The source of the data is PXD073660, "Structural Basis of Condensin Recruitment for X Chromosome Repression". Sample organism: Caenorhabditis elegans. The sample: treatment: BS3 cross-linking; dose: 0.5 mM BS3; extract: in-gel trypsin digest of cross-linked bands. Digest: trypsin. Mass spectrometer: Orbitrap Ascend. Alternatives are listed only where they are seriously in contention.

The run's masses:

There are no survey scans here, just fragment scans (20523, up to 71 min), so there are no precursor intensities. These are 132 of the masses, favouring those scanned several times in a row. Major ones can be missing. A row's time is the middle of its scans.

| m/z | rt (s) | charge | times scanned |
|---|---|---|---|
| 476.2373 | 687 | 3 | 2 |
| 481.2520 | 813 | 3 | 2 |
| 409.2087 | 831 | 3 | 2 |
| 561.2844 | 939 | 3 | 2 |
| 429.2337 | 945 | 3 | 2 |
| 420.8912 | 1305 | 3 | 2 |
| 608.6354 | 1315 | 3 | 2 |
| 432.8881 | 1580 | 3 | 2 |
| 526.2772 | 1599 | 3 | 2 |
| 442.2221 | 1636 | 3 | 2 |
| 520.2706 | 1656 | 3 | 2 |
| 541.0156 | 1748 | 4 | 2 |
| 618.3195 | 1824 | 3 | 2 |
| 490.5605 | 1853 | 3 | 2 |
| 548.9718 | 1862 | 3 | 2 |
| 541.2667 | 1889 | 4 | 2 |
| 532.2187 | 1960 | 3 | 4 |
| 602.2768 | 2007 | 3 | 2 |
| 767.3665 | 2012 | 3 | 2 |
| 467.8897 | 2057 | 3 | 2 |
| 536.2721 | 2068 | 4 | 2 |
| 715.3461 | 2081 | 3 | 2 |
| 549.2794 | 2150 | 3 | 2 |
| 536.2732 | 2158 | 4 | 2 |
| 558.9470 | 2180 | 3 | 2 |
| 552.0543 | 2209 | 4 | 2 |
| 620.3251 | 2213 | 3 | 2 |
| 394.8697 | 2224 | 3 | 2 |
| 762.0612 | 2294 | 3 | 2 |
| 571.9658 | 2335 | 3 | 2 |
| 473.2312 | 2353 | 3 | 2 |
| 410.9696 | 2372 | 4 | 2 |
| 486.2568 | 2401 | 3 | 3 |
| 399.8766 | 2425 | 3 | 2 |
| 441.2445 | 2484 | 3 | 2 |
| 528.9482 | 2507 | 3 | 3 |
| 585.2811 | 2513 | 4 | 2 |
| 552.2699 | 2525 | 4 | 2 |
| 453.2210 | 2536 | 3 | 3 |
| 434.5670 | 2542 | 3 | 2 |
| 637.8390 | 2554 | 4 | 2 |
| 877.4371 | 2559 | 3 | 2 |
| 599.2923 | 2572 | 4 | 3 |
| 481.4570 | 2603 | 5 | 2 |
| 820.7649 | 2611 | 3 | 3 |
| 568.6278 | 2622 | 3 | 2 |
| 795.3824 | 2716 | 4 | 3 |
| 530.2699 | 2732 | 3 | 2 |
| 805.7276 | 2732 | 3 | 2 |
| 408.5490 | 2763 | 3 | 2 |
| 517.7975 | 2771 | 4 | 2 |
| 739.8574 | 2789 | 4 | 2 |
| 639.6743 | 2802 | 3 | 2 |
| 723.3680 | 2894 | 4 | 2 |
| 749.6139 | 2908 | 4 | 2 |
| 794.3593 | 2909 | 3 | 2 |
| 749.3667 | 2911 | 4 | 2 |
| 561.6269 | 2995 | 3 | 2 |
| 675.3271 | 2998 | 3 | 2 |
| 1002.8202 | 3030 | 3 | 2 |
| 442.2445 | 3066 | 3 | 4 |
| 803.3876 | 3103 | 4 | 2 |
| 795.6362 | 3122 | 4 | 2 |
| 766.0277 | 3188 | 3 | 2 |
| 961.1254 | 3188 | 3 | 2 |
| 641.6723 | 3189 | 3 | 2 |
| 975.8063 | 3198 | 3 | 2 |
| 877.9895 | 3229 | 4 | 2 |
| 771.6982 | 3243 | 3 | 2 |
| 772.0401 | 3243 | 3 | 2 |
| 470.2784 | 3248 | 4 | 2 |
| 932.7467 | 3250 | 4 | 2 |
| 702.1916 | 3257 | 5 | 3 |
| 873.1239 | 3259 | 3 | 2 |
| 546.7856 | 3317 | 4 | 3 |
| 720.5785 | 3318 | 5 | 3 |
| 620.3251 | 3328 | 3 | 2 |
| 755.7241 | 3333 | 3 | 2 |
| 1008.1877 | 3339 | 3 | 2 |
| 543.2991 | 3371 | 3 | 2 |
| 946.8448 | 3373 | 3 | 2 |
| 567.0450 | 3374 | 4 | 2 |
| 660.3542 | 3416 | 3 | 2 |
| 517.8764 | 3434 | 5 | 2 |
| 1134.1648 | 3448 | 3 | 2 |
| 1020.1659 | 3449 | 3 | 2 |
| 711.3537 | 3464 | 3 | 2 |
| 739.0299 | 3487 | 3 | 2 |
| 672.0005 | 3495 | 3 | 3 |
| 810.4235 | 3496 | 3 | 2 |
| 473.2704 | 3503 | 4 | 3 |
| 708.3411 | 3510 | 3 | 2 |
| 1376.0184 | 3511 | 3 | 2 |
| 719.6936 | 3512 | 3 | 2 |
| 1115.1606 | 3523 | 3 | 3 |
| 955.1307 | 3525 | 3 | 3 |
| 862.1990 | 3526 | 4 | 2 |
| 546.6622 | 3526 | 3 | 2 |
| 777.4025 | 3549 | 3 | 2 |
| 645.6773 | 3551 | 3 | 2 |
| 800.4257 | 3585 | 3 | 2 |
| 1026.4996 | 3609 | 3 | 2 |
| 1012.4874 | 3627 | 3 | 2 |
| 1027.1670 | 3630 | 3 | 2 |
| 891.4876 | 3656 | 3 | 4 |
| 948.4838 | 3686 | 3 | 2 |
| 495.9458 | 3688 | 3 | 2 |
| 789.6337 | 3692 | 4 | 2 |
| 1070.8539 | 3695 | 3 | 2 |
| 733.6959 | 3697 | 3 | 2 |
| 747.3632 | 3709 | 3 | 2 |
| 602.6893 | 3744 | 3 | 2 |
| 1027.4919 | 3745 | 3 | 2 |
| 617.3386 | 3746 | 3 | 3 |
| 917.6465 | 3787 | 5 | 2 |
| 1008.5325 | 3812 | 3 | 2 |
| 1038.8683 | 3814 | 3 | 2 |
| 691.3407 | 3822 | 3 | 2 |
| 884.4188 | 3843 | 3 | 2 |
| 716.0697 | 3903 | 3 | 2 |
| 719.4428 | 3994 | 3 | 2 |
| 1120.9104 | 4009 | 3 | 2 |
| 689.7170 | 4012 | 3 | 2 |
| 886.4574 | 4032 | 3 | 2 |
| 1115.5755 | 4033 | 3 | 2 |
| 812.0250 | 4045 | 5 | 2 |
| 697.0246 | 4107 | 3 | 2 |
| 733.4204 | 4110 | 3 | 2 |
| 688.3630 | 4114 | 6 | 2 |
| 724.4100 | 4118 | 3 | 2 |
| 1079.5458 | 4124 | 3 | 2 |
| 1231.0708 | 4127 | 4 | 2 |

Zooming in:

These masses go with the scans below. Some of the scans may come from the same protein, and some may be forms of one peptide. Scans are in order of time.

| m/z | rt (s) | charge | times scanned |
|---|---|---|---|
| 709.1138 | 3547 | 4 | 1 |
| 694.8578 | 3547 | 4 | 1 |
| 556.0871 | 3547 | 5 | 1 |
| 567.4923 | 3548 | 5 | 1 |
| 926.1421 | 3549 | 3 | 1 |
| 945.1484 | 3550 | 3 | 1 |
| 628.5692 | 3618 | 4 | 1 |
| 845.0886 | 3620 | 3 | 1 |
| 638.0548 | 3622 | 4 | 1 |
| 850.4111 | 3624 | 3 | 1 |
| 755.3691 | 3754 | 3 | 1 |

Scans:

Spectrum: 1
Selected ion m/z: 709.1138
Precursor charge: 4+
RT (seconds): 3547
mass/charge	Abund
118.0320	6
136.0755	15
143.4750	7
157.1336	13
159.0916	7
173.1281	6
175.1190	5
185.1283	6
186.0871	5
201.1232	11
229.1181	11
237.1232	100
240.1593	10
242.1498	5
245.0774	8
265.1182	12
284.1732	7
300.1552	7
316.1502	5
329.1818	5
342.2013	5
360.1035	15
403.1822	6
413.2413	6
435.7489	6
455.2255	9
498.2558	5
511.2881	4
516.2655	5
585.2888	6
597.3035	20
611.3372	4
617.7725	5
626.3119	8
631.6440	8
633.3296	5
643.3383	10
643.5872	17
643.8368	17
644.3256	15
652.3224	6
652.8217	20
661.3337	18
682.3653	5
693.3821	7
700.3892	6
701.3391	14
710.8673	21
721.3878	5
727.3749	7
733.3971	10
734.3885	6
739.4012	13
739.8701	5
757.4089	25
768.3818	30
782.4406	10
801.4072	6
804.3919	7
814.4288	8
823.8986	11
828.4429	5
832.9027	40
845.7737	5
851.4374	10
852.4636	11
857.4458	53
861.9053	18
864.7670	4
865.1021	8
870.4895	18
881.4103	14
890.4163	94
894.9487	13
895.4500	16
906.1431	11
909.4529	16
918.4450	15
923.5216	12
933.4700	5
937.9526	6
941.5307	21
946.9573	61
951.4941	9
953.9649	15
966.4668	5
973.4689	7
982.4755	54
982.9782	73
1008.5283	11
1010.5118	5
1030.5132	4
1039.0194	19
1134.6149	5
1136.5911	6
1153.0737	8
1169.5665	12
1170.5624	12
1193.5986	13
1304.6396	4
Candidate peptides:
1. AGLSSIDLLALDEDVQGQVSESHK(cam)HK (confidence 0.35)
2. AGLSSIDLLALDEDVQGQVSESH(cam)KHK (confidence 0.35)
Source protein: Zinc finger protein sdc-3 (sdc-3, P34706), if the peptide is right
Peak annotations for the leading candidate:
* 157.1336 = int LA-28
* 173.1281 = int LS-28
* 185.1283 = int LA
* 186.0871 = int QG
* 201.1232 = int LS
* 229.1181 = int ID
* 242.1498 = b3
* 245.0774 = int DE
* 284.1732 = y2
* 300.1552 = int ALD
* 316.1502 = int SID
* 329.1818 = b4
* 342.2013 = int IDL
* 360.1035 = int DED
* 403.1822 = int SSID
* 413.2413 = int DLLA
* 455.2255 = y7^2
* 511.2881 = b6-18
* 597.3035 = y10^2
* 626.3119 = b7-18
* 631.6440 = y16^3
* 644.3256 = b7
* 652.3224 = y11-18^2
* 652.8217 = y11-17^2
* 661.3337 = y11^2
* 693.3821 = y5
* 710.8673 = y12^2
* 739.4012 = b8-18
* 757.4089 = b8
* 768.3818 = y13^2
* 823.8986 = y14-18^2
* 832.9027 = y14^2
* 864.7670 = y23^3
* 865.1021 = y23^3 isotope
* 870.4895 = b9
* 881.4103 = y15-18^2
* 890.4163 = y15^2
* 909.4529 = y7
* 923.5216 = b10-18
* 937.9526 = y16-18^2
* 941.5307 = b10
* 946.9573 = y16^2
* 973.4689 = y17-18^2
* 982.4755 = y17^2
* 982.9782 = y17^2 isotope
* 1008.5283 = y8
* 1030.5132 = y18-17^2
* 1039.0194 = y18^2
* 1153.0737 = y20^2
* 1193.5986 = y10
* 1304.6396 = y11-17

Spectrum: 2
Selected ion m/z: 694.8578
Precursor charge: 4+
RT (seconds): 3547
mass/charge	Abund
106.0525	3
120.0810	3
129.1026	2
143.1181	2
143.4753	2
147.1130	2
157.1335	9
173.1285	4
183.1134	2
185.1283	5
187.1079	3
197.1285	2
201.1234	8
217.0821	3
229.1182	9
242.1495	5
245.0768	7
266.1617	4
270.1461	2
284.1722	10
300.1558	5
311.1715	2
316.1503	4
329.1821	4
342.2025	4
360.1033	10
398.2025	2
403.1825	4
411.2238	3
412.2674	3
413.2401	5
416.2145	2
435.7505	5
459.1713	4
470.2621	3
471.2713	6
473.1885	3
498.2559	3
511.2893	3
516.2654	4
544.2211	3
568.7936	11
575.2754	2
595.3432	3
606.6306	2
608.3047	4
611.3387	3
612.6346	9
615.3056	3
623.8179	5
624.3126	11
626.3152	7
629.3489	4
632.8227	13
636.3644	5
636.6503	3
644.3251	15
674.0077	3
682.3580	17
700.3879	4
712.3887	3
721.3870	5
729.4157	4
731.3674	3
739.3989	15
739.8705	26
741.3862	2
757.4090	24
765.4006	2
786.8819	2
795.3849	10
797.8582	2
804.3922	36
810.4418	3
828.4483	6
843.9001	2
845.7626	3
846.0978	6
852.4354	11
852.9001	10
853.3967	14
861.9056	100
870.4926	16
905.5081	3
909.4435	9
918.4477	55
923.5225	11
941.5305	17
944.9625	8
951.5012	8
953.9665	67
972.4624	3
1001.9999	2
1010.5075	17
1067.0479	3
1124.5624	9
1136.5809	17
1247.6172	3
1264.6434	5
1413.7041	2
Candidate peptides:
1. AGLSSIDLLALDEDVQGQVSESHKHK (confidence 0.99)
Source protein: Zinc finger protein sdc-3 (sdc-3, P34706)
Peak annotations:
* 129.1026 = y1-18
* 147.1130 = y1
* 157.1335 = int LA-28
* 173.1285 = int LS-28
* 183.1134 = int LS-18
* 185.1283 = int LA
* 187.1079 = int VS
* 201.1234 = int LS
* 217.0821 = int SE
* 229.1182 = int ID
* 242.1495 = b3
* 245.0768 = int DE
* 266.1617 = y2-18
* 284.1722 = y2
* 300.1558 = int ALD
* 311.1715 = b4-18
* 316.1503 = int SID
* 329.1821 = b4
* 342.2025 = int IDL
* 360.1033 = int DED
* 398.2025 = b5-18
* 403.1825 = int SSID
* 412.2674 = y3
* 413.2401 = int DLLA
* 416.2145 = b5
* 459.1713 = int DEDV
* 473.1885 = int LDED
* 511.2893 = b6-18
* 568.7936 = y10^2
* 612.6346 = y16^3
* 623.8179 = y11-18^2
* 624.3126 = y11-17^2
* 626.3152 = b7-18
* 632.8227 = y11^2
* 644.3251 = b7
* 674.0077 = y18^3
* 682.3580 = y12^2
* 729.4157 = a8
* 739.3989 = b8-18
* 739.8705 = y13^2
* 757.4090 = b8
* 765.4006 = y6
* 795.3849 = y14-18^2
* 804.3922 = y14^2
* 845.7626 = y23^3
* 846.0978 = y23^3 isotope
* 852.4354 = y7
* 852.9001 = y15-18^2
* 853.3967 = y15-17^2
* 861.9056 = y15^2
* 870.4926 = b9
* 909.4435 = y16-18^2
* 918.4477 = y16^2
* 923.5225 = b10-18
* 941.5305 = b10
* 944.9625 = y17-18^2
* 951.5012 = y8
* 953.9665 = y17^2
* 1001.9999 = y18-17^2
* 1010.5075 = y18^2
* 1067.0479 = y19^2
* 1124.5624 = y20^2
* 1136.5809 = y10
* 1247.6172 = y11-17
* 1264.6434 = y11
* 1413.7041 = b14

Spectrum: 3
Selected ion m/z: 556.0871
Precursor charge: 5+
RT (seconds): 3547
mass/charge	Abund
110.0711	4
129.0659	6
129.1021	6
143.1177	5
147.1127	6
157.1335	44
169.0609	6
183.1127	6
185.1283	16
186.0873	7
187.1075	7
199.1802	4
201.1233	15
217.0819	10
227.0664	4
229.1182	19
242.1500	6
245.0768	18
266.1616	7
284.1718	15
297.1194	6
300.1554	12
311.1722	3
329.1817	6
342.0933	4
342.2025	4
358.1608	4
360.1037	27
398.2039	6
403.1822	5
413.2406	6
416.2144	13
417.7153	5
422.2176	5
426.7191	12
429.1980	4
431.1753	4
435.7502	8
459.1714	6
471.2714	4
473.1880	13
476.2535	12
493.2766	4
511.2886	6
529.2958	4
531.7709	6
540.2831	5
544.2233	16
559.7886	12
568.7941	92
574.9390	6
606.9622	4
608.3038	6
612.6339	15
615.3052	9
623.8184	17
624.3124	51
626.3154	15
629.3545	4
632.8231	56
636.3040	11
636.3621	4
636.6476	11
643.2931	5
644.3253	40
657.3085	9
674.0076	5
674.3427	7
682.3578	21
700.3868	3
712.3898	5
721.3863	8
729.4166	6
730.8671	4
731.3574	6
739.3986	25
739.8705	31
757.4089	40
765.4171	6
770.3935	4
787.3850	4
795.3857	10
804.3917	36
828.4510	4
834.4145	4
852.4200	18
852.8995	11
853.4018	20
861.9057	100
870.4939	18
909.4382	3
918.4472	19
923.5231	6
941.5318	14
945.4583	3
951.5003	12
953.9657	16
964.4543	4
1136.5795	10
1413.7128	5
Same neutral mass as scan 2, at another charge and at about the same time. The peaks in common include that scan's y12^2, y13^2, y14^2, y15^2, y16^2, y16^3, y17^2 and y18^3.
Candidate peptides:
1. AGLSSIDLLALDEDVQGQVSESHKHK (confidence 0.99)
Source protein: Zinc finger protein sdc-3 (sdc-3, P34706)
Peak annotations:
* 110.0711 = imm(H)
* 129.0659 = b2
* 129.1021 = y1-18
* 147.1127 = y1
* 157.1335 = int LA-28
* 183.1127 = int LS-18
* 185.1283 = int LA
* 186.0873 = int QG
* 187.1075 = int VS
* 201.1233 = int LS
* 217.0819 = int SE
* 227.0664 = int DE-18
* 229.1182 = int ID
* 242.1500 = b3
* 245.0768 = int DE
* 266.1616 = y2-18
* 284.1718 = y2
* 300.1554 = int ALD
* 311.1722 = b4-18
* 329.1817 = b4
* 342.0933 = int DED-18
* 342.2025 = int IDL
* 358.1608 = int LDE
* 360.1037 = int DED
* 398.2039 = b5-18
* 403.1822 = int SSID
* 413.2406 = int DLLA
* 416.2144 = b5
* 417.7153 = y7-18^2
* 422.2176 = y11^3
* 426.7191 = y7^2
* 429.1980 = int ALDE
* 459.1714 = int DEDV
* 473.1880 = int LDED
* 476.2535 = y8^2
* 511.2886 = b6-18
* 529.2958 = b6
* 531.7709 = y9-17^2
* 540.2831 = y9^2
* 559.7886 = y10-18^2
* 568.7941 = y10^2
* 574.9390 = y15^3
* 612.6339 = y16^3
* 623.8184 = y11-18^2
* 624.3124 = y11-17^2
* 626.3154 = b7-18
* 632.8231 = y11^2
* 636.3621 = y5
* 644.3253 = b7
* 674.0076 = y18^3
* 674.3427 = y18^3 isotope
* 682.3578 = y12^2
* 729.4166 = a8
* 730.8671 = y13-18^2
* 731.3574 = y13-17^2
* 739.3986 = b8-18
* 739.8705 = y13^2
* 757.4089 = b8
* 795.3857 = y14-18^2
* 804.3917 = y14^2
* 834.4145 = y7-18
* 852.8995 = y15-18^2
* 853.4018 = y15-18^2 isotope
* 861.9057 = y15^2
* 870.4939 = b9
* 909.4382 = y16-18^2
* 918.4472 = y16^2
* 923.5231 = b10-18
* 941.5318 = b10
* 945.4583 = y17-17^2
* 951.5003 = y8
* 953.9657 = y17^2
* 1136.5795 = y10
* 1413.7128 = b14

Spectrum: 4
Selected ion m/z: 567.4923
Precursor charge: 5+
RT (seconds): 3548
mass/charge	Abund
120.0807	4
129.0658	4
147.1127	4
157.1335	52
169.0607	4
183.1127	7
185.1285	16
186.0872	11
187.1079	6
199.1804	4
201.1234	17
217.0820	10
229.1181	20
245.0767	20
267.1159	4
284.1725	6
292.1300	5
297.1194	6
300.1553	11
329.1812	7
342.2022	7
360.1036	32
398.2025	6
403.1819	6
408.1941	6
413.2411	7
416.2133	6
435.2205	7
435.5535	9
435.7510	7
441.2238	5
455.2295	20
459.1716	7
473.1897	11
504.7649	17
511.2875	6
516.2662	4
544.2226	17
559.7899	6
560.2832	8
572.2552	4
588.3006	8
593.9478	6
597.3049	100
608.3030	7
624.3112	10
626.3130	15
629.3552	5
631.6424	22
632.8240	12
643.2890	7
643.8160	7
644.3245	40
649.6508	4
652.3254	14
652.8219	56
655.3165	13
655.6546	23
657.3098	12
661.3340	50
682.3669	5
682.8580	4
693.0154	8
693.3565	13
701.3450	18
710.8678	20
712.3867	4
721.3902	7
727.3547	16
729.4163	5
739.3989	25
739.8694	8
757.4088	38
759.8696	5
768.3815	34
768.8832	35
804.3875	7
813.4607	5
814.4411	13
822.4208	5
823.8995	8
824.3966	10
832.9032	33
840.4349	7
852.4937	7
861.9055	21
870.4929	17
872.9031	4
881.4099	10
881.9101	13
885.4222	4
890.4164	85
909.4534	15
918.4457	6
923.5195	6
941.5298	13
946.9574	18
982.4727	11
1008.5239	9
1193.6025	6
Candidate peptides:
1. AGLSSIDLLALDEDVQGQVSESHK(cam)HK (confidence 0.30)
2. AGLSSIDLLALDEDVQGQVSESH(cam)KHK (confidence 0.30)
3. AGLSSIDLLALDEDVQGQVSE(cam)SHKHK (confidence 0.10)
Source protein: Zinc finger protein sdc-3 (sdc-3, P34706), if the peptide is right
Peak annotations for the leading candidate:
* 129.0658 = b2
* 147.1127 = y1
* 157.1335 = int LA-28
* 183.1127 = int LS-18
* 185.1285 = int LA
* 186.0872 = int QG
* 187.1079 = int VS
* 201.1234 = int LS
* 217.0820 = int SE
* 229.1181 = int ID
* 245.0767 = int DE
* 284.1725 = y2
* 300.1553 = int ALD
* 329.1812 = b4
* 342.2022 = int IDL
* 360.1036 = int DED
* 398.2025 = b5-18
* 403.1819 = int SSID
* 413.2411 = int DLLA
* 416.2133 = b5
* 441.2238 = y11^3
* 455.2295 = y7^2
* 459.1716 = int DEDV
* 473.1897 = int LDED
* 504.7649 = y8^2
* 511.2875 = b6-18
* 559.7899 = y9-18^2
* 560.2832 = y9-17^2
* 588.3006 = y10-18^2
* 593.9478 = y15^3
* 597.3049 = y10^2
* 626.3130 = b7-18
* 631.6424 = y16^3
* 644.3245 = b7
* 652.3254 = y11-18^2
* 652.8219 = y11-17^2
* 655.3165 = y17^3
* 655.6546 = y17^3 isotope
* 661.3340 = y11^2
* 693.0154 = y18^3
* 710.8678 = y12^2
* 729.4163 = a8
* 739.3989 = b8-18
* 757.4088 = b8
* 759.8696 = y13-17^2
* 768.3815 = y13^2
* 768.8832 = y13^2 isotope
* 822.4208 = y6
* 823.8995 = y14-18^2
* 824.3966 = y14-17^2
* 832.9032 = y14^2
* 870.4929 = b9
* 881.4099 = y15-18^2
* 881.9101 = y15-17^2
* 890.4164 = y15^2
* 909.4534 = y7
* 923.5195 = b10-18
* 941.5298 = b10
* 946.9574 = y16^2
* 982.4727 = y17^2
* 1008.5239 = y8
* 1193.6025 = y10

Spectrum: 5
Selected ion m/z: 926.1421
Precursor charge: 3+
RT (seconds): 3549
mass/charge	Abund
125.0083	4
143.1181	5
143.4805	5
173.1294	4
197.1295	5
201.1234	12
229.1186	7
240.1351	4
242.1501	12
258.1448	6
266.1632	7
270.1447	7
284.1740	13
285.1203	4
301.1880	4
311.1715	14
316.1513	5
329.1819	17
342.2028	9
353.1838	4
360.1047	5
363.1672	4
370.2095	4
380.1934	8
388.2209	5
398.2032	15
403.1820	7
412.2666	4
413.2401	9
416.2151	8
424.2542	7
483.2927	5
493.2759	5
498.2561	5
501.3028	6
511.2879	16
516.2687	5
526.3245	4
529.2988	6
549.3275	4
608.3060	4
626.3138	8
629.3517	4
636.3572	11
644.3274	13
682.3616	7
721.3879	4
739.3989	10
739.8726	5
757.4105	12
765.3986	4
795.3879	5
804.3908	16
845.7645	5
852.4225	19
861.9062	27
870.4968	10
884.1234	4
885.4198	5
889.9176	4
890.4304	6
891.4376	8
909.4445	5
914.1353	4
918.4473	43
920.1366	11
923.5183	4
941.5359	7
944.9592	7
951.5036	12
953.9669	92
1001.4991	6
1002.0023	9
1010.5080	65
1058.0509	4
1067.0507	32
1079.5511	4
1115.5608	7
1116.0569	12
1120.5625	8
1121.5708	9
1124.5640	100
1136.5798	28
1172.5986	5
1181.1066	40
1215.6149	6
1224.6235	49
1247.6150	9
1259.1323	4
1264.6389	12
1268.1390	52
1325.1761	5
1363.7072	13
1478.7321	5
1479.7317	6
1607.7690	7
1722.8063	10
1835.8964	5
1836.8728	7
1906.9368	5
The same neutral mass as scan 2, in a different charge state and at about the same time. Shared peaks include that scan's y14^2, y15^2, y16^2, y17^2, y18^2, y19^2, y20^2 and y23^3.
Candidate peptides:
1. AGLSSIDLLALDEDVQGQVSESHKHK (confidence 0.99)
Source protein: Zinc finger protein sdc-3 (sdc-3, P34706)
Peak annotations:
* 173.1294 = int LS-28
* 201.1234 = int LS
* 229.1186 = int ID
* 240.1351 = int GLS-18
* 242.1501 = b3
* 258.1448 = int GLS
* 266.1632 = y2-18
* 284.1740 = y2
* 301.1880 = a4
* 311.1715 = b4-18
* 316.1513 = int SID
* 329.1819 = b4
* 342.2028 = int IDL
* 360.1047 = int DED
* 388.2209 = a5
* 398.2032 = b5-18
* 403.1820 = int SSID
* 412.2666 = y3
* 413.2401 = int DLLA
* 416.2151 = b5
* 501.3028 = a6
* 511.2879 = b6-18
* 529.2988 = b6
* 549.3275 = y4
* 626.3138 = b7-18
* 636.3572 = y5
* 644.3274 = b7
* 682.3616 = y12^2
* 739.3989 = b8-18
* 739.8726 = y13^2
* 757.4105 = b8
* 765.3986 = y6
* 795.3879 = y14-18^2
* 804.3908 = y14^2
* 845.7645 = y23^3
* 861.9062 = y15^2
* 870.4968 = b9
* 909.4445 = y16-18^2
* 918.4473 = y16^2
* 920.1366 = precursor-18^3
* 923.5183 = b10-18
* 941.5359 = b10
* 944.9592 = y17-18^2
* 951.5036 = y8
* 953.9669 = y17^2
* 1001.4991 = y18-18^2
* 1002.0023 = y18-17^2
* 1010.5080 = y18^2
* 1058.0509 = y19-18^2
* 1067.0507 = y19^2
* 1079.5511 = y9
* 1115.5608 = y20-18^2
* 1116.0569 = y20-17^2
* 1124.5640 = y20^2
* 1136.5798 = y10
* 1172.5986 = y21-17^2
* 1181.1066 = y21^2
* 1215.6149 = y22-18^2
* 1224.6235 = y22^2
* 1247.6150 = y11-17
* 1259.1323 = y23-18^2
* 1264.6389 = y11
* 1268.1390 = y23^2
* 1363.7072 = y12
* 1478.7321 = y13
* 1479.7317 = y13 isotope
* 1607.7690 = y14
* 1722.8063 = y15
* 1835.8964 = y16
* 1906.9368 = y17

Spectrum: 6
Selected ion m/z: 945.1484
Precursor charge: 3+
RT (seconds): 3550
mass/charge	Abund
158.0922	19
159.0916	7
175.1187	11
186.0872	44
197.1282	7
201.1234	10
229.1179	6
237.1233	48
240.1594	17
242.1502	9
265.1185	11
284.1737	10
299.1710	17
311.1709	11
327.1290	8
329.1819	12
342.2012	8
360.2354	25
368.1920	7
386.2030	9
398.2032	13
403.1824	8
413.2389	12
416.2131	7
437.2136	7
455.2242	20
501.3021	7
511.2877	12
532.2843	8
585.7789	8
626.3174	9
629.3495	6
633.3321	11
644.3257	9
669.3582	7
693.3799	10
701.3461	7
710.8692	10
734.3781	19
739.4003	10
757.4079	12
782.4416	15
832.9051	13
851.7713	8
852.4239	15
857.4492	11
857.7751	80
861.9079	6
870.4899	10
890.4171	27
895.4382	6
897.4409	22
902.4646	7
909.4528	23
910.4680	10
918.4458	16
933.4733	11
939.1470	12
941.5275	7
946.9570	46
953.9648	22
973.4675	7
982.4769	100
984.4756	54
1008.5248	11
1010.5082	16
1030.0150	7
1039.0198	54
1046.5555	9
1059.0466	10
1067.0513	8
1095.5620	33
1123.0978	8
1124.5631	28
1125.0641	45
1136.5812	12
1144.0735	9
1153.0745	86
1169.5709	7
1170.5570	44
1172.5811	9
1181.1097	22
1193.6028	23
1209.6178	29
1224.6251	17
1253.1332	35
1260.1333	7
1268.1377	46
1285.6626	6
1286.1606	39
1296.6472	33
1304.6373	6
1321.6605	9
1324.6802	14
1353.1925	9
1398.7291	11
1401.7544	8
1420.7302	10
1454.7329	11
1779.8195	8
Candidate peptides:
1. AGLSSIDLLALDEDVQGQVSESHK(cam)HK (confidence 0.35)
2. AGLSSIDLLALDEDVQGQVSESH(cam)KHK (confidence 0.35)
Source protein: Zinc finger protein sdc-3 (sdc-3, P34706), if the peptide is right
Peak annotations for the leading candidate:
* 158.0922 = int QG-28
* 186.0872 = int QG
* 201.1234 = int LS
* 229.1179 = int ID
* 242.1502 = b3
* 284.1737 = y2
* 311.1709 = b4-18
* 329.1819 = b4
* 342.2012 = int IDL
* 398.2032 = b5-18
* 403.1824 = int SSID
* 413.2389 = int DLLA
* 416.2131 = b5
* 511.2877 = b6-18
* 626.3174 = b7-18
* 644.3257 = b7
* 693.3799 = y5
* 710.8692 = y12^2
* 739.4003 = b8-18
* 757.4079 = b8
* 832.9051 = y14^2
* 870.4899 = b9
* 890.4171 = y15^2
* 902.4646 = y24^3
* 909.4528 = y7
* 939.1470 = precursor-18^3
* 941.5275 = b10
* 946.9570 = y16^2
* 973.4675 = y17-18^2
* 982.4769 = y17^2
* 1008.5248 = y8
* 1030.0150 = y18-18^2
* 1039.0198 = y18^2
* 1095.5620 = y19^2
* 1136.5812 = y9
* 1144.0735 = y20-18^2
* 1153.0745 = y20^2
* 1193.6028 = y10
* 1209.6178 = y21^2
* 1253.1332 = y22^2
* 1296.6472 = y23^2
* 1304.6373 = y11-17
* 1321.6605 = y11
* 1353.1925 = y24^2
* 1420.7302 = y12
* 1779.8195 = y15

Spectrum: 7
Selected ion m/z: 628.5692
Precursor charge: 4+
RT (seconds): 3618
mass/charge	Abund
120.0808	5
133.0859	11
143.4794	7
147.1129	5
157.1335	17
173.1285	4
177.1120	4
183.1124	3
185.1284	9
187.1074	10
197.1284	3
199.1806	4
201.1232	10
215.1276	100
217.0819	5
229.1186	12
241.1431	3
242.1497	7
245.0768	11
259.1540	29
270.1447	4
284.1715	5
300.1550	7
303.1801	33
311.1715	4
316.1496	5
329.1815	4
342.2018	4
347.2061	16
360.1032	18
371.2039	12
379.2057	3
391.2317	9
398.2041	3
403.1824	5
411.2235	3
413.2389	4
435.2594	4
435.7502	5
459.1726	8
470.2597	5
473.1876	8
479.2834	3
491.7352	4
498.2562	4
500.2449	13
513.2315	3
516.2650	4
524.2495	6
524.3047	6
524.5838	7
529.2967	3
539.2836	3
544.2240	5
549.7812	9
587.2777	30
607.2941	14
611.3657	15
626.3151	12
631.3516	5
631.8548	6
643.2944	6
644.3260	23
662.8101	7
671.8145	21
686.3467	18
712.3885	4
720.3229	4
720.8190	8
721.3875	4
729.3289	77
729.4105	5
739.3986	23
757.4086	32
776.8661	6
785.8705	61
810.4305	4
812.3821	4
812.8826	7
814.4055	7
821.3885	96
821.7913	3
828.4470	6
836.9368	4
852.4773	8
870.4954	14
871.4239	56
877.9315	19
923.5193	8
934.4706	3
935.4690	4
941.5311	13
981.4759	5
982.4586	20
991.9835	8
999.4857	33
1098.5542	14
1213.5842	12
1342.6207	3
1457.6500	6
Relative to scan 3, this peptide measures about 265.15 Da lighter. Recurring here: scan 3's b4, b6, b7, b8, b9, b10, y1 and y2. Shifted by that mass, divided by the ion's charge: that scan's y5 to 371.2039 (y3 here), y8 to 686.3467 (y6 here), y10 to 871.4239 (y8 here), y12^2 to 549.7812 (y10^2 here), y13^2 to 607.2941 (y11^2 here).
Candidate peptides:
1. AGLSSIDLLALDEDVQGQVSESHK (confidence 0.99)
Source protein: Zinc finger protein sdc-3 (sdc-3, P34706)
Peak annotations:
* 147.1129 = y1
* 157.1335 = int LA-28
* 173.1285 = int LS-28
* 183.1124 = int LS-18
* 185.1284 = int LA
* 187.1074 = int VS
* 201.1232 = int LS
* 217.0819 = int SE
* 229.1186 = int ID
* 242.1497 = b3
* 245.0768 = int DE
* 284.1715 = y2
* 300.1550 = int ALD
* 311.1715 = b4-18
* 316.1496 = int SID
* 329.1815 = b4
* 342.2018 = int IDL
* 360.1032 = int DED
* 371.2039 = y3
* 398.2041 = b5-18
* 403.1824 = int SSID
* 413.2389 = int DLLA
* 459.1726 = int DEDV
* 473.1876 = int LDED
* 491.7352 = y9-17^2
* 500.2449 = y4
* 524.2495 = y14^3
* 524.5838 = y14^3 isotope
* 529.2967 = b6
* 549.7812 = y10^2
* 587.2777 = y5
* 607.2941 = y11^2
* 626.3151 = b7-18
* 644.3260 = b7
* 662.8101 = y12-18^2
* 671.8145 = y12^2
* 686.3467 = y6
* 720.3229 = y13-18^2
* 720.8190 = y13-17^2
* 729.3289 = y13^2
* 729.4105 = a8
* 739.3986 = b8-18
* 757.4086 = b8
* 776.8661 = y14-18^2
* 785.8705 = y14^2
* 812.3821 = y15-18^2
* 812.8826 = y15-17^2
* 814.4055 = y7
* 821.3885 = y15^2
* 852.4773 = b9-18
* 870.4954 = b9
* 871.4239 = y8
* 877.9315 = y16^2
* 923.5193 = b10-18
* 934.4706 = y17^2
* 941.5311 = b10
* 981.4759 = y9-18
* 982.4586 = y9-17
* 991.9835 = y18^2
* 999.4857 = y9
* 1098.5542 = y10
* 1213.5842 = y11
* 1342.6207 = y12
* 1457.6500 = y13

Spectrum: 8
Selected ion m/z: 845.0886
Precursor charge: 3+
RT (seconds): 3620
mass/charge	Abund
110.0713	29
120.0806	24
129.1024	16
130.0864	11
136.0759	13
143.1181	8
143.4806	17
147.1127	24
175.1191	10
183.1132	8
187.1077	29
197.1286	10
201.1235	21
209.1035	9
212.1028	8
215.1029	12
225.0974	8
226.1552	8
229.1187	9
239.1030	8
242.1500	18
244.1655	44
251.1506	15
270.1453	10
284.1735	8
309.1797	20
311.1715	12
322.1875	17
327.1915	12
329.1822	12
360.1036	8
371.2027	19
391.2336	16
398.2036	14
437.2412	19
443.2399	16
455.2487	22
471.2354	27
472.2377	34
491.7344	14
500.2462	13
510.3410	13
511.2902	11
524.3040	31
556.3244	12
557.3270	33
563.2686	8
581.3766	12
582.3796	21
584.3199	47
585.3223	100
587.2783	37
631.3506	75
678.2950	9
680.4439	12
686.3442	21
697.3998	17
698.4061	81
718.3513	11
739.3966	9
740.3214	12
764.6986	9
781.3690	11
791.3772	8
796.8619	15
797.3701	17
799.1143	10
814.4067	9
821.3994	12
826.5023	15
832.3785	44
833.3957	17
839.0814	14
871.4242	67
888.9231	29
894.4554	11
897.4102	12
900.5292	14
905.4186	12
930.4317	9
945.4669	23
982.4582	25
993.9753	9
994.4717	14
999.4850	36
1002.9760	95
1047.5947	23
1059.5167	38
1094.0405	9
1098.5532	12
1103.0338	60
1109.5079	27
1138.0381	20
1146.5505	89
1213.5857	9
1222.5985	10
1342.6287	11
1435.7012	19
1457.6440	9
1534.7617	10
Relative to scan 7, this peptide measures about 22.00 Da heavier. Recurring here: scan 7's y5, y6, y7, y8, y9, y10, y11 and y12. Shifted by that mass, divided by the ion's charge: scan 7's y13^2 to 740.3214, y14^2 to 796.8619, y15^2 to 832.3785, y16^2 to 888.9231, y17^2 to 945.4669.
Candidate peptides:
1. AGLSSIDLLALDEDVQGQVSESHK and a sodium ion in place of a proton (+21.982 Da), position not fixed by the fragments (confidence 0.90)
Source protein: Zinc finger protein sdc-3 (sdc-3, P34706)
Peak annotations:
* 110.0713 = imm(H)
* 129.1024 = y1-18
* 130.0864 = y1-17
* 147.1127 = y1
* 183.1132 = int LS-18
* 187.1077 = int VS
* 201.1235 = int LS
* 215.1029 = int DV
* 225.0974 = int SH
* 229.1187 = int ID
* 242.1500 = b3
* 284.1735 = y2
* 311.1715 = b4-18
* 329.1822 = b4
* 371.2027 = y3
* 398.2036 = b5-18
* 491.7344 = y9-17^2
* 500.2462 = y4
* 511.2902 = b6-18
* 587.2783 = y5
* 686.3442 = y6
* 739.3966 = b8-18
* 740.3214 = y13^2
* 764.6986 = y21^3
* 796.8619 = y14^2
* 797.3701 = y7-17
* 814.4067 = y7
* 832.3785 = y15^2
* 839.0814 = precursor-18^3
* 871.4242 = y8
* 888.9231 = y16^2
* 945.4669 = y17^2
* 982.4582 = y9-17
* 993.9753 = y18-18^2
* 994.4717 = y18-17^2
* 999.4850 = y9
* 1002.9760 = y18^2
* 1059.5167 = y19^2
* 1094.0405 = y20-18^2
* 1098.5532 = y10
* 1103.0338 = y20^2
* 1138.0381 = y21-17^2
* 1146.5505 = y21^2
* 1213.5857 = y11
* 1222.5985 = y23-18^2
* 1342.6287 = y12
* 1435.7012 = b14
* 1534.7617 = b15

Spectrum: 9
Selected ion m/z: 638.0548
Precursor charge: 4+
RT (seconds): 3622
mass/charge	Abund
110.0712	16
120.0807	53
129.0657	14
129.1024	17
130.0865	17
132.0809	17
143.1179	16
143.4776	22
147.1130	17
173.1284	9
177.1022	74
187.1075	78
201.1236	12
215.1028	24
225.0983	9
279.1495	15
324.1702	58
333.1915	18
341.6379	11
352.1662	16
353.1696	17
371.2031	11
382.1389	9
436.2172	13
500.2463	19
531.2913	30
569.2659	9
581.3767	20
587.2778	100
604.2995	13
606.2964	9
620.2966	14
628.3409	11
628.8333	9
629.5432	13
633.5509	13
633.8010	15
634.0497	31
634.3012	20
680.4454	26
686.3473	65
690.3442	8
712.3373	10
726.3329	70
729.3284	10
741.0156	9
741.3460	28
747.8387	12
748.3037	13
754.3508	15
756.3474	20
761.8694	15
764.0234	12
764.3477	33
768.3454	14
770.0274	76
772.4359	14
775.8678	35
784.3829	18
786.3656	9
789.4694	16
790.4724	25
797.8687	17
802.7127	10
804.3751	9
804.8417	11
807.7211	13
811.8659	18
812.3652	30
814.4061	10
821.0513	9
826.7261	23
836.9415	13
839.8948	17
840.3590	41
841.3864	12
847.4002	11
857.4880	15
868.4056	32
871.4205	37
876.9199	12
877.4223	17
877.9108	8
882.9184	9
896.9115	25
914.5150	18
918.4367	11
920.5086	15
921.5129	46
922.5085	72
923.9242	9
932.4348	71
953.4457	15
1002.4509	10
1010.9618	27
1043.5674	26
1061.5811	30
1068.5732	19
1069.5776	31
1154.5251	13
Against scan 7, the neutral mass is about 37.94 Da heavier. The peaks in common include scan 7's y1, y3, y4, y5, y6, y7 and y8. Moved by the same mass, divided by the ion's charge: that scan's y13^2 to 748.3037, y14^2 to 804.8417, y15^2 to 840.3590, y16^2 to 896.9115, y17^2 to 953.4457.
Candidate peptides:
1. AGLSSIDLLALDEDVQGQVSESHK and a calcium ion in place of two protons (+37.947 Da), position not fixed by the fragments (confidence 0.90)
Source protein: Zinc finger protein sdc-3 (sdc-3, P34706)
Peak annotations:
* 110.0712 = imm(H)
* 129.0657 = b2
* 129.1024 = y1-18
* 130.0865 = y1-17
* 147.1130 = y1
* 177.1022 = y3-18^2
* 371.2031 = y3
* 436.2172 = y8^2
* 500.2463 = y4
* 569.2659 = y5-18
* 587.2778 = y5
* 620.2966 = y23^4
* 633.5509 = precursor-18^4
* 633.8010 = precursor-17^4
* 634.0497 = precursor-17^4 isotope
* 634.3012 = precursor-17^4 2nd isotope
* 686.3473 = y6
* 741.0156 = y20^3
* 748.3037 = y13^2
* 770.0274 = y21^3
* 804.8417 = y14^2
* 807.7211 = y22^3
* 814.4061 = y7
* 826.7261 = y23^3
* 840.3590 = y15^2
* 871.4205 = y8
* 896.9115 = y16^2
* 953.4457 = y17^2
* 1002.4509 = y18-17^2
* 1010.9618 = y18^2
* 1154.5251 = y21^2

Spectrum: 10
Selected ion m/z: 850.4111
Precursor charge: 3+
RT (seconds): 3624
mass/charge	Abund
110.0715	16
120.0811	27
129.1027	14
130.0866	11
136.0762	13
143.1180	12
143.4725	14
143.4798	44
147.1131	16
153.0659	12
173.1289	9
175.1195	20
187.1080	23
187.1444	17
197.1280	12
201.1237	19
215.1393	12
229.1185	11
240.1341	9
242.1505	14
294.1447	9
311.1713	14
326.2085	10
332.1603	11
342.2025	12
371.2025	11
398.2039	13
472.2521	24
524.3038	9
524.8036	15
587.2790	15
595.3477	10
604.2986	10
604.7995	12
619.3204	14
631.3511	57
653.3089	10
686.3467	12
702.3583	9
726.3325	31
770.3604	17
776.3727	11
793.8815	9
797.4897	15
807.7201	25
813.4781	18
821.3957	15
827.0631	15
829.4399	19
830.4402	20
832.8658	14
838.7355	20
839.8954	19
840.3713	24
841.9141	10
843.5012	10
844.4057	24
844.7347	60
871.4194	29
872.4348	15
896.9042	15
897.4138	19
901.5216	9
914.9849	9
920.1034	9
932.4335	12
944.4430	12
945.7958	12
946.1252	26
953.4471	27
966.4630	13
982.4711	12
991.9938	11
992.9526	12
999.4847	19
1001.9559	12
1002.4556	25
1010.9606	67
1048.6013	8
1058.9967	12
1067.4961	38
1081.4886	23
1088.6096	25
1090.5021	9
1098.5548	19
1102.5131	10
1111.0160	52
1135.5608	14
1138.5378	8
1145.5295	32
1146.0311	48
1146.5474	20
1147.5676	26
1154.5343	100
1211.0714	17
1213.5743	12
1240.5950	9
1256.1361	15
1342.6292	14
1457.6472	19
Against scan 7, this peptide measures about 37.96 Da heavier. Shared peaks include that scan's y3, y5, y6, y8, y9, y10, y11 and y12. Moved by the same mass, divided by the ion's charge: scan 7's y15^2 to 840.3713, y16^2 to 896.9042, y17^2 to 953.4471, y18^2 to 1010.9606.
Candidate peptides:
1. AGLSSIDLLALDEDVQGQVSESHK with a potassium ion in place of a proton (+37.956 Da) (unlocalised) (confidence 0.90)
Source protein: Zinc finger protein sdc-3 (sdc-3, P34706)
Peak annotations:
* 110.0715 = imm(H)
* 129.1027 = y1-18
* 130.0866 = y1-17
* 147.1131 = y1
* 173.1289 = int LS-28
* 187.1080 = int VS
* 201.1237 = int LS
* 229.1185 = int ID
* 242.1505 = b3
* 294.1447 = y5^2
* 311.1713 = b4-18
* 342.2025 = int IDL
* 371.2025 = y3
* 398.2039 = b5-18
* 587.2790 = y5
* 686.3467 = y6
* 807.7201 = y22^3
* 840.3713 = y15^2
* 844.4057 = precursor-18^3
* 844.7347 = precursor-17^3
* 871.4194 = y8
* 896.9042 = y16^2
* 897.4138 = y16^2 isotope
* 944.4430 = y17-18^2
* 953.4471 = y17^2
* 982.4711 = y9-17
* 999.4847 = y9
* 1001.9559 = y18-18^2
* 1002.4556 = y18-17^2
* 1010.9606 = y18^2
* 1058.9967 = y19-17^2
* 1067.4961 = y19^2
* 1098.5548 = y10
* 1102.5131 = y20-17^2
* 1111.0160 = y20^2
* 1145.5295 = y21-18^2
* 1146.0311 = y21-17^2
* 1154.5343 = y21^2
* 1211.0714 = y22^2
* 1213.5743 = y11
* 1342.6292 = y12

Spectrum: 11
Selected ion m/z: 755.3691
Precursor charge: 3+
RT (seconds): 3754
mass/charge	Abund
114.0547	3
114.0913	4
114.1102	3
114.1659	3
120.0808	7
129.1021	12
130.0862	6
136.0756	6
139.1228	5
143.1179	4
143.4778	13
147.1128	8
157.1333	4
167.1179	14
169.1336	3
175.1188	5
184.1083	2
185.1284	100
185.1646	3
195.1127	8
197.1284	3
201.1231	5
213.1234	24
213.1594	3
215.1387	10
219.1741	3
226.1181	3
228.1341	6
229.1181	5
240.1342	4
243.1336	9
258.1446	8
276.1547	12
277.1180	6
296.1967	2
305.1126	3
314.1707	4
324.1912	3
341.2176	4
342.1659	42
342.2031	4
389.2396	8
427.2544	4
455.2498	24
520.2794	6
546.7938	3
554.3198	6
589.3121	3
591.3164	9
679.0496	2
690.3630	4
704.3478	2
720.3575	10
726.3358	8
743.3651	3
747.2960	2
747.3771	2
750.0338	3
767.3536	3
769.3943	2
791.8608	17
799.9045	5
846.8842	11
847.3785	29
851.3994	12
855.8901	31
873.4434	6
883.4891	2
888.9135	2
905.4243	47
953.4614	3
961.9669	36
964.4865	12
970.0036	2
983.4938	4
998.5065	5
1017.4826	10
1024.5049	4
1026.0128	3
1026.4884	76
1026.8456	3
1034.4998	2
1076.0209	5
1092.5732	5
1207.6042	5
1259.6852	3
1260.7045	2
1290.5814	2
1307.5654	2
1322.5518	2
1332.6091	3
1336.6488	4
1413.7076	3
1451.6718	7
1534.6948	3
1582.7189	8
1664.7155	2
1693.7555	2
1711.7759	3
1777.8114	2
Candidate peptides:
1. (ac)-AVELVQMDEDKLMEAMIEK (confidence 0.85)
Source protein: Zinc finger protein sdc-3 (sdc-3, P34706)
Peak annotations:
* 114.0547 = b1
* 129.1021 = y1-18
* 130.0862 = y1-17
* 147.1128 = y1
* 185.1284 = a2
* 185.1646 = int LV-28
* 195.1127 = b2-18
* 201.1231 = int VE-28
* 213.1234 = b2
* 213.1594 = int LV
* 215.1387 = int EL-28
* 228.1341 = int VQ
* 229.1181 = int VE
* 243.1336 = int EL
* 258.1446 = y2-18
* 276.1547 = y2
* 314.1707 = a3
* 324.1912 = int VEL-18
* 341.2176 = int LVQ
* 342.1659 = b3
* 342.2031 = int VEL
* 389.2396 = y3
* 427.2544 = a4
* 455.2498 = b4
* 520.2794 = y4
* 546.7938 = y9^2
* 554.3198 = b5
* 591.3164 = y5
* 720.3575 = y6
* 726.3358 = y12^2
* 791.8608 = y13^2
* 846.8842 = y14-18^2
* 847.3785 = y14-17^2
* 851.3994 = y7
* 855.8901 = y14^2
* 905.4243 = y15^2
* 953.4614 = y16-17^2
* 961.9669 = y16^2
* 964.4865 = y8
* 1017.4826 = y17-18^2
* 1026.4884 = y17^2
* 1076.0209 = y18^2
* 1092.5732 = y9
* 1207.6042 = y10
* 1336.6488 = y11
* 1451.6718 = y12
* 1582.7189 = y13
* 1693.7555 = y14-17

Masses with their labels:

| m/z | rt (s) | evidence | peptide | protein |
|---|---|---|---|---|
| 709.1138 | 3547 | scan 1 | AGLSSIDLLALDEDVQGQVSESHK(cam)HK (only a guess) | sdc-3, if the peptide is right |
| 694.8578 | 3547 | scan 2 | AGLSSIDLLALDEDVQGQVSESHKHK | sdc-3 |
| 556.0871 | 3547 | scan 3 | AGLSSIDLLALDEDVQGQVSESHKHK | sdc-3 |
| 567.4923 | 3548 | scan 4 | AGLSSIDLLALDEDVQGQVSESHK(cam)HK (only a guess) | sdc-3, if the peptide is right |
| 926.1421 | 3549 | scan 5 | AGLSSIDLLALDEDVQGQVSESHKHK | sdc-3 |
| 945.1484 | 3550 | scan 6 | AGLSSIDLLALDEDVQGQVSESHK(cam)HK (only a guess) | sdc-3, if the peptide is right |
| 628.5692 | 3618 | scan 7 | AGLSSIDLLALDEDVQGQVSESHK | sdc-3 |
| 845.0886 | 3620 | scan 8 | AGLSSIDLLALDEDVQGQVSESHK plus a sodium ion in place of a proton (+21.982 Da), site not determined | sdc-3 |
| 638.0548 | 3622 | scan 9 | AGLSSIDLLALDEDVQGQVSESHK with a calcium ion in place of two protons (+37.947 Da); the site is not settled | sdc-3 |
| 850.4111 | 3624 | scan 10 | AGLSSIDLLALDEDVQGQVSESHK and a potassium ion in place of a proton (+37.956 Da), position not fixed by the fragments | sdc-3 |
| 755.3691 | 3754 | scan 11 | (ac)-AVELVQMDEDKLMEAMIEK | sdc-3 |

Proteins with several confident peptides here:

- Scans 2, 3, 5, 7, 8, 9, 10 and 11: 3 peptides of Zinc finger protein sdc-3 (sdc-3, P34706). These scans cover residues 2035-2079 of its 2150 residues. Scans 1, 4 and 6 may belong here too.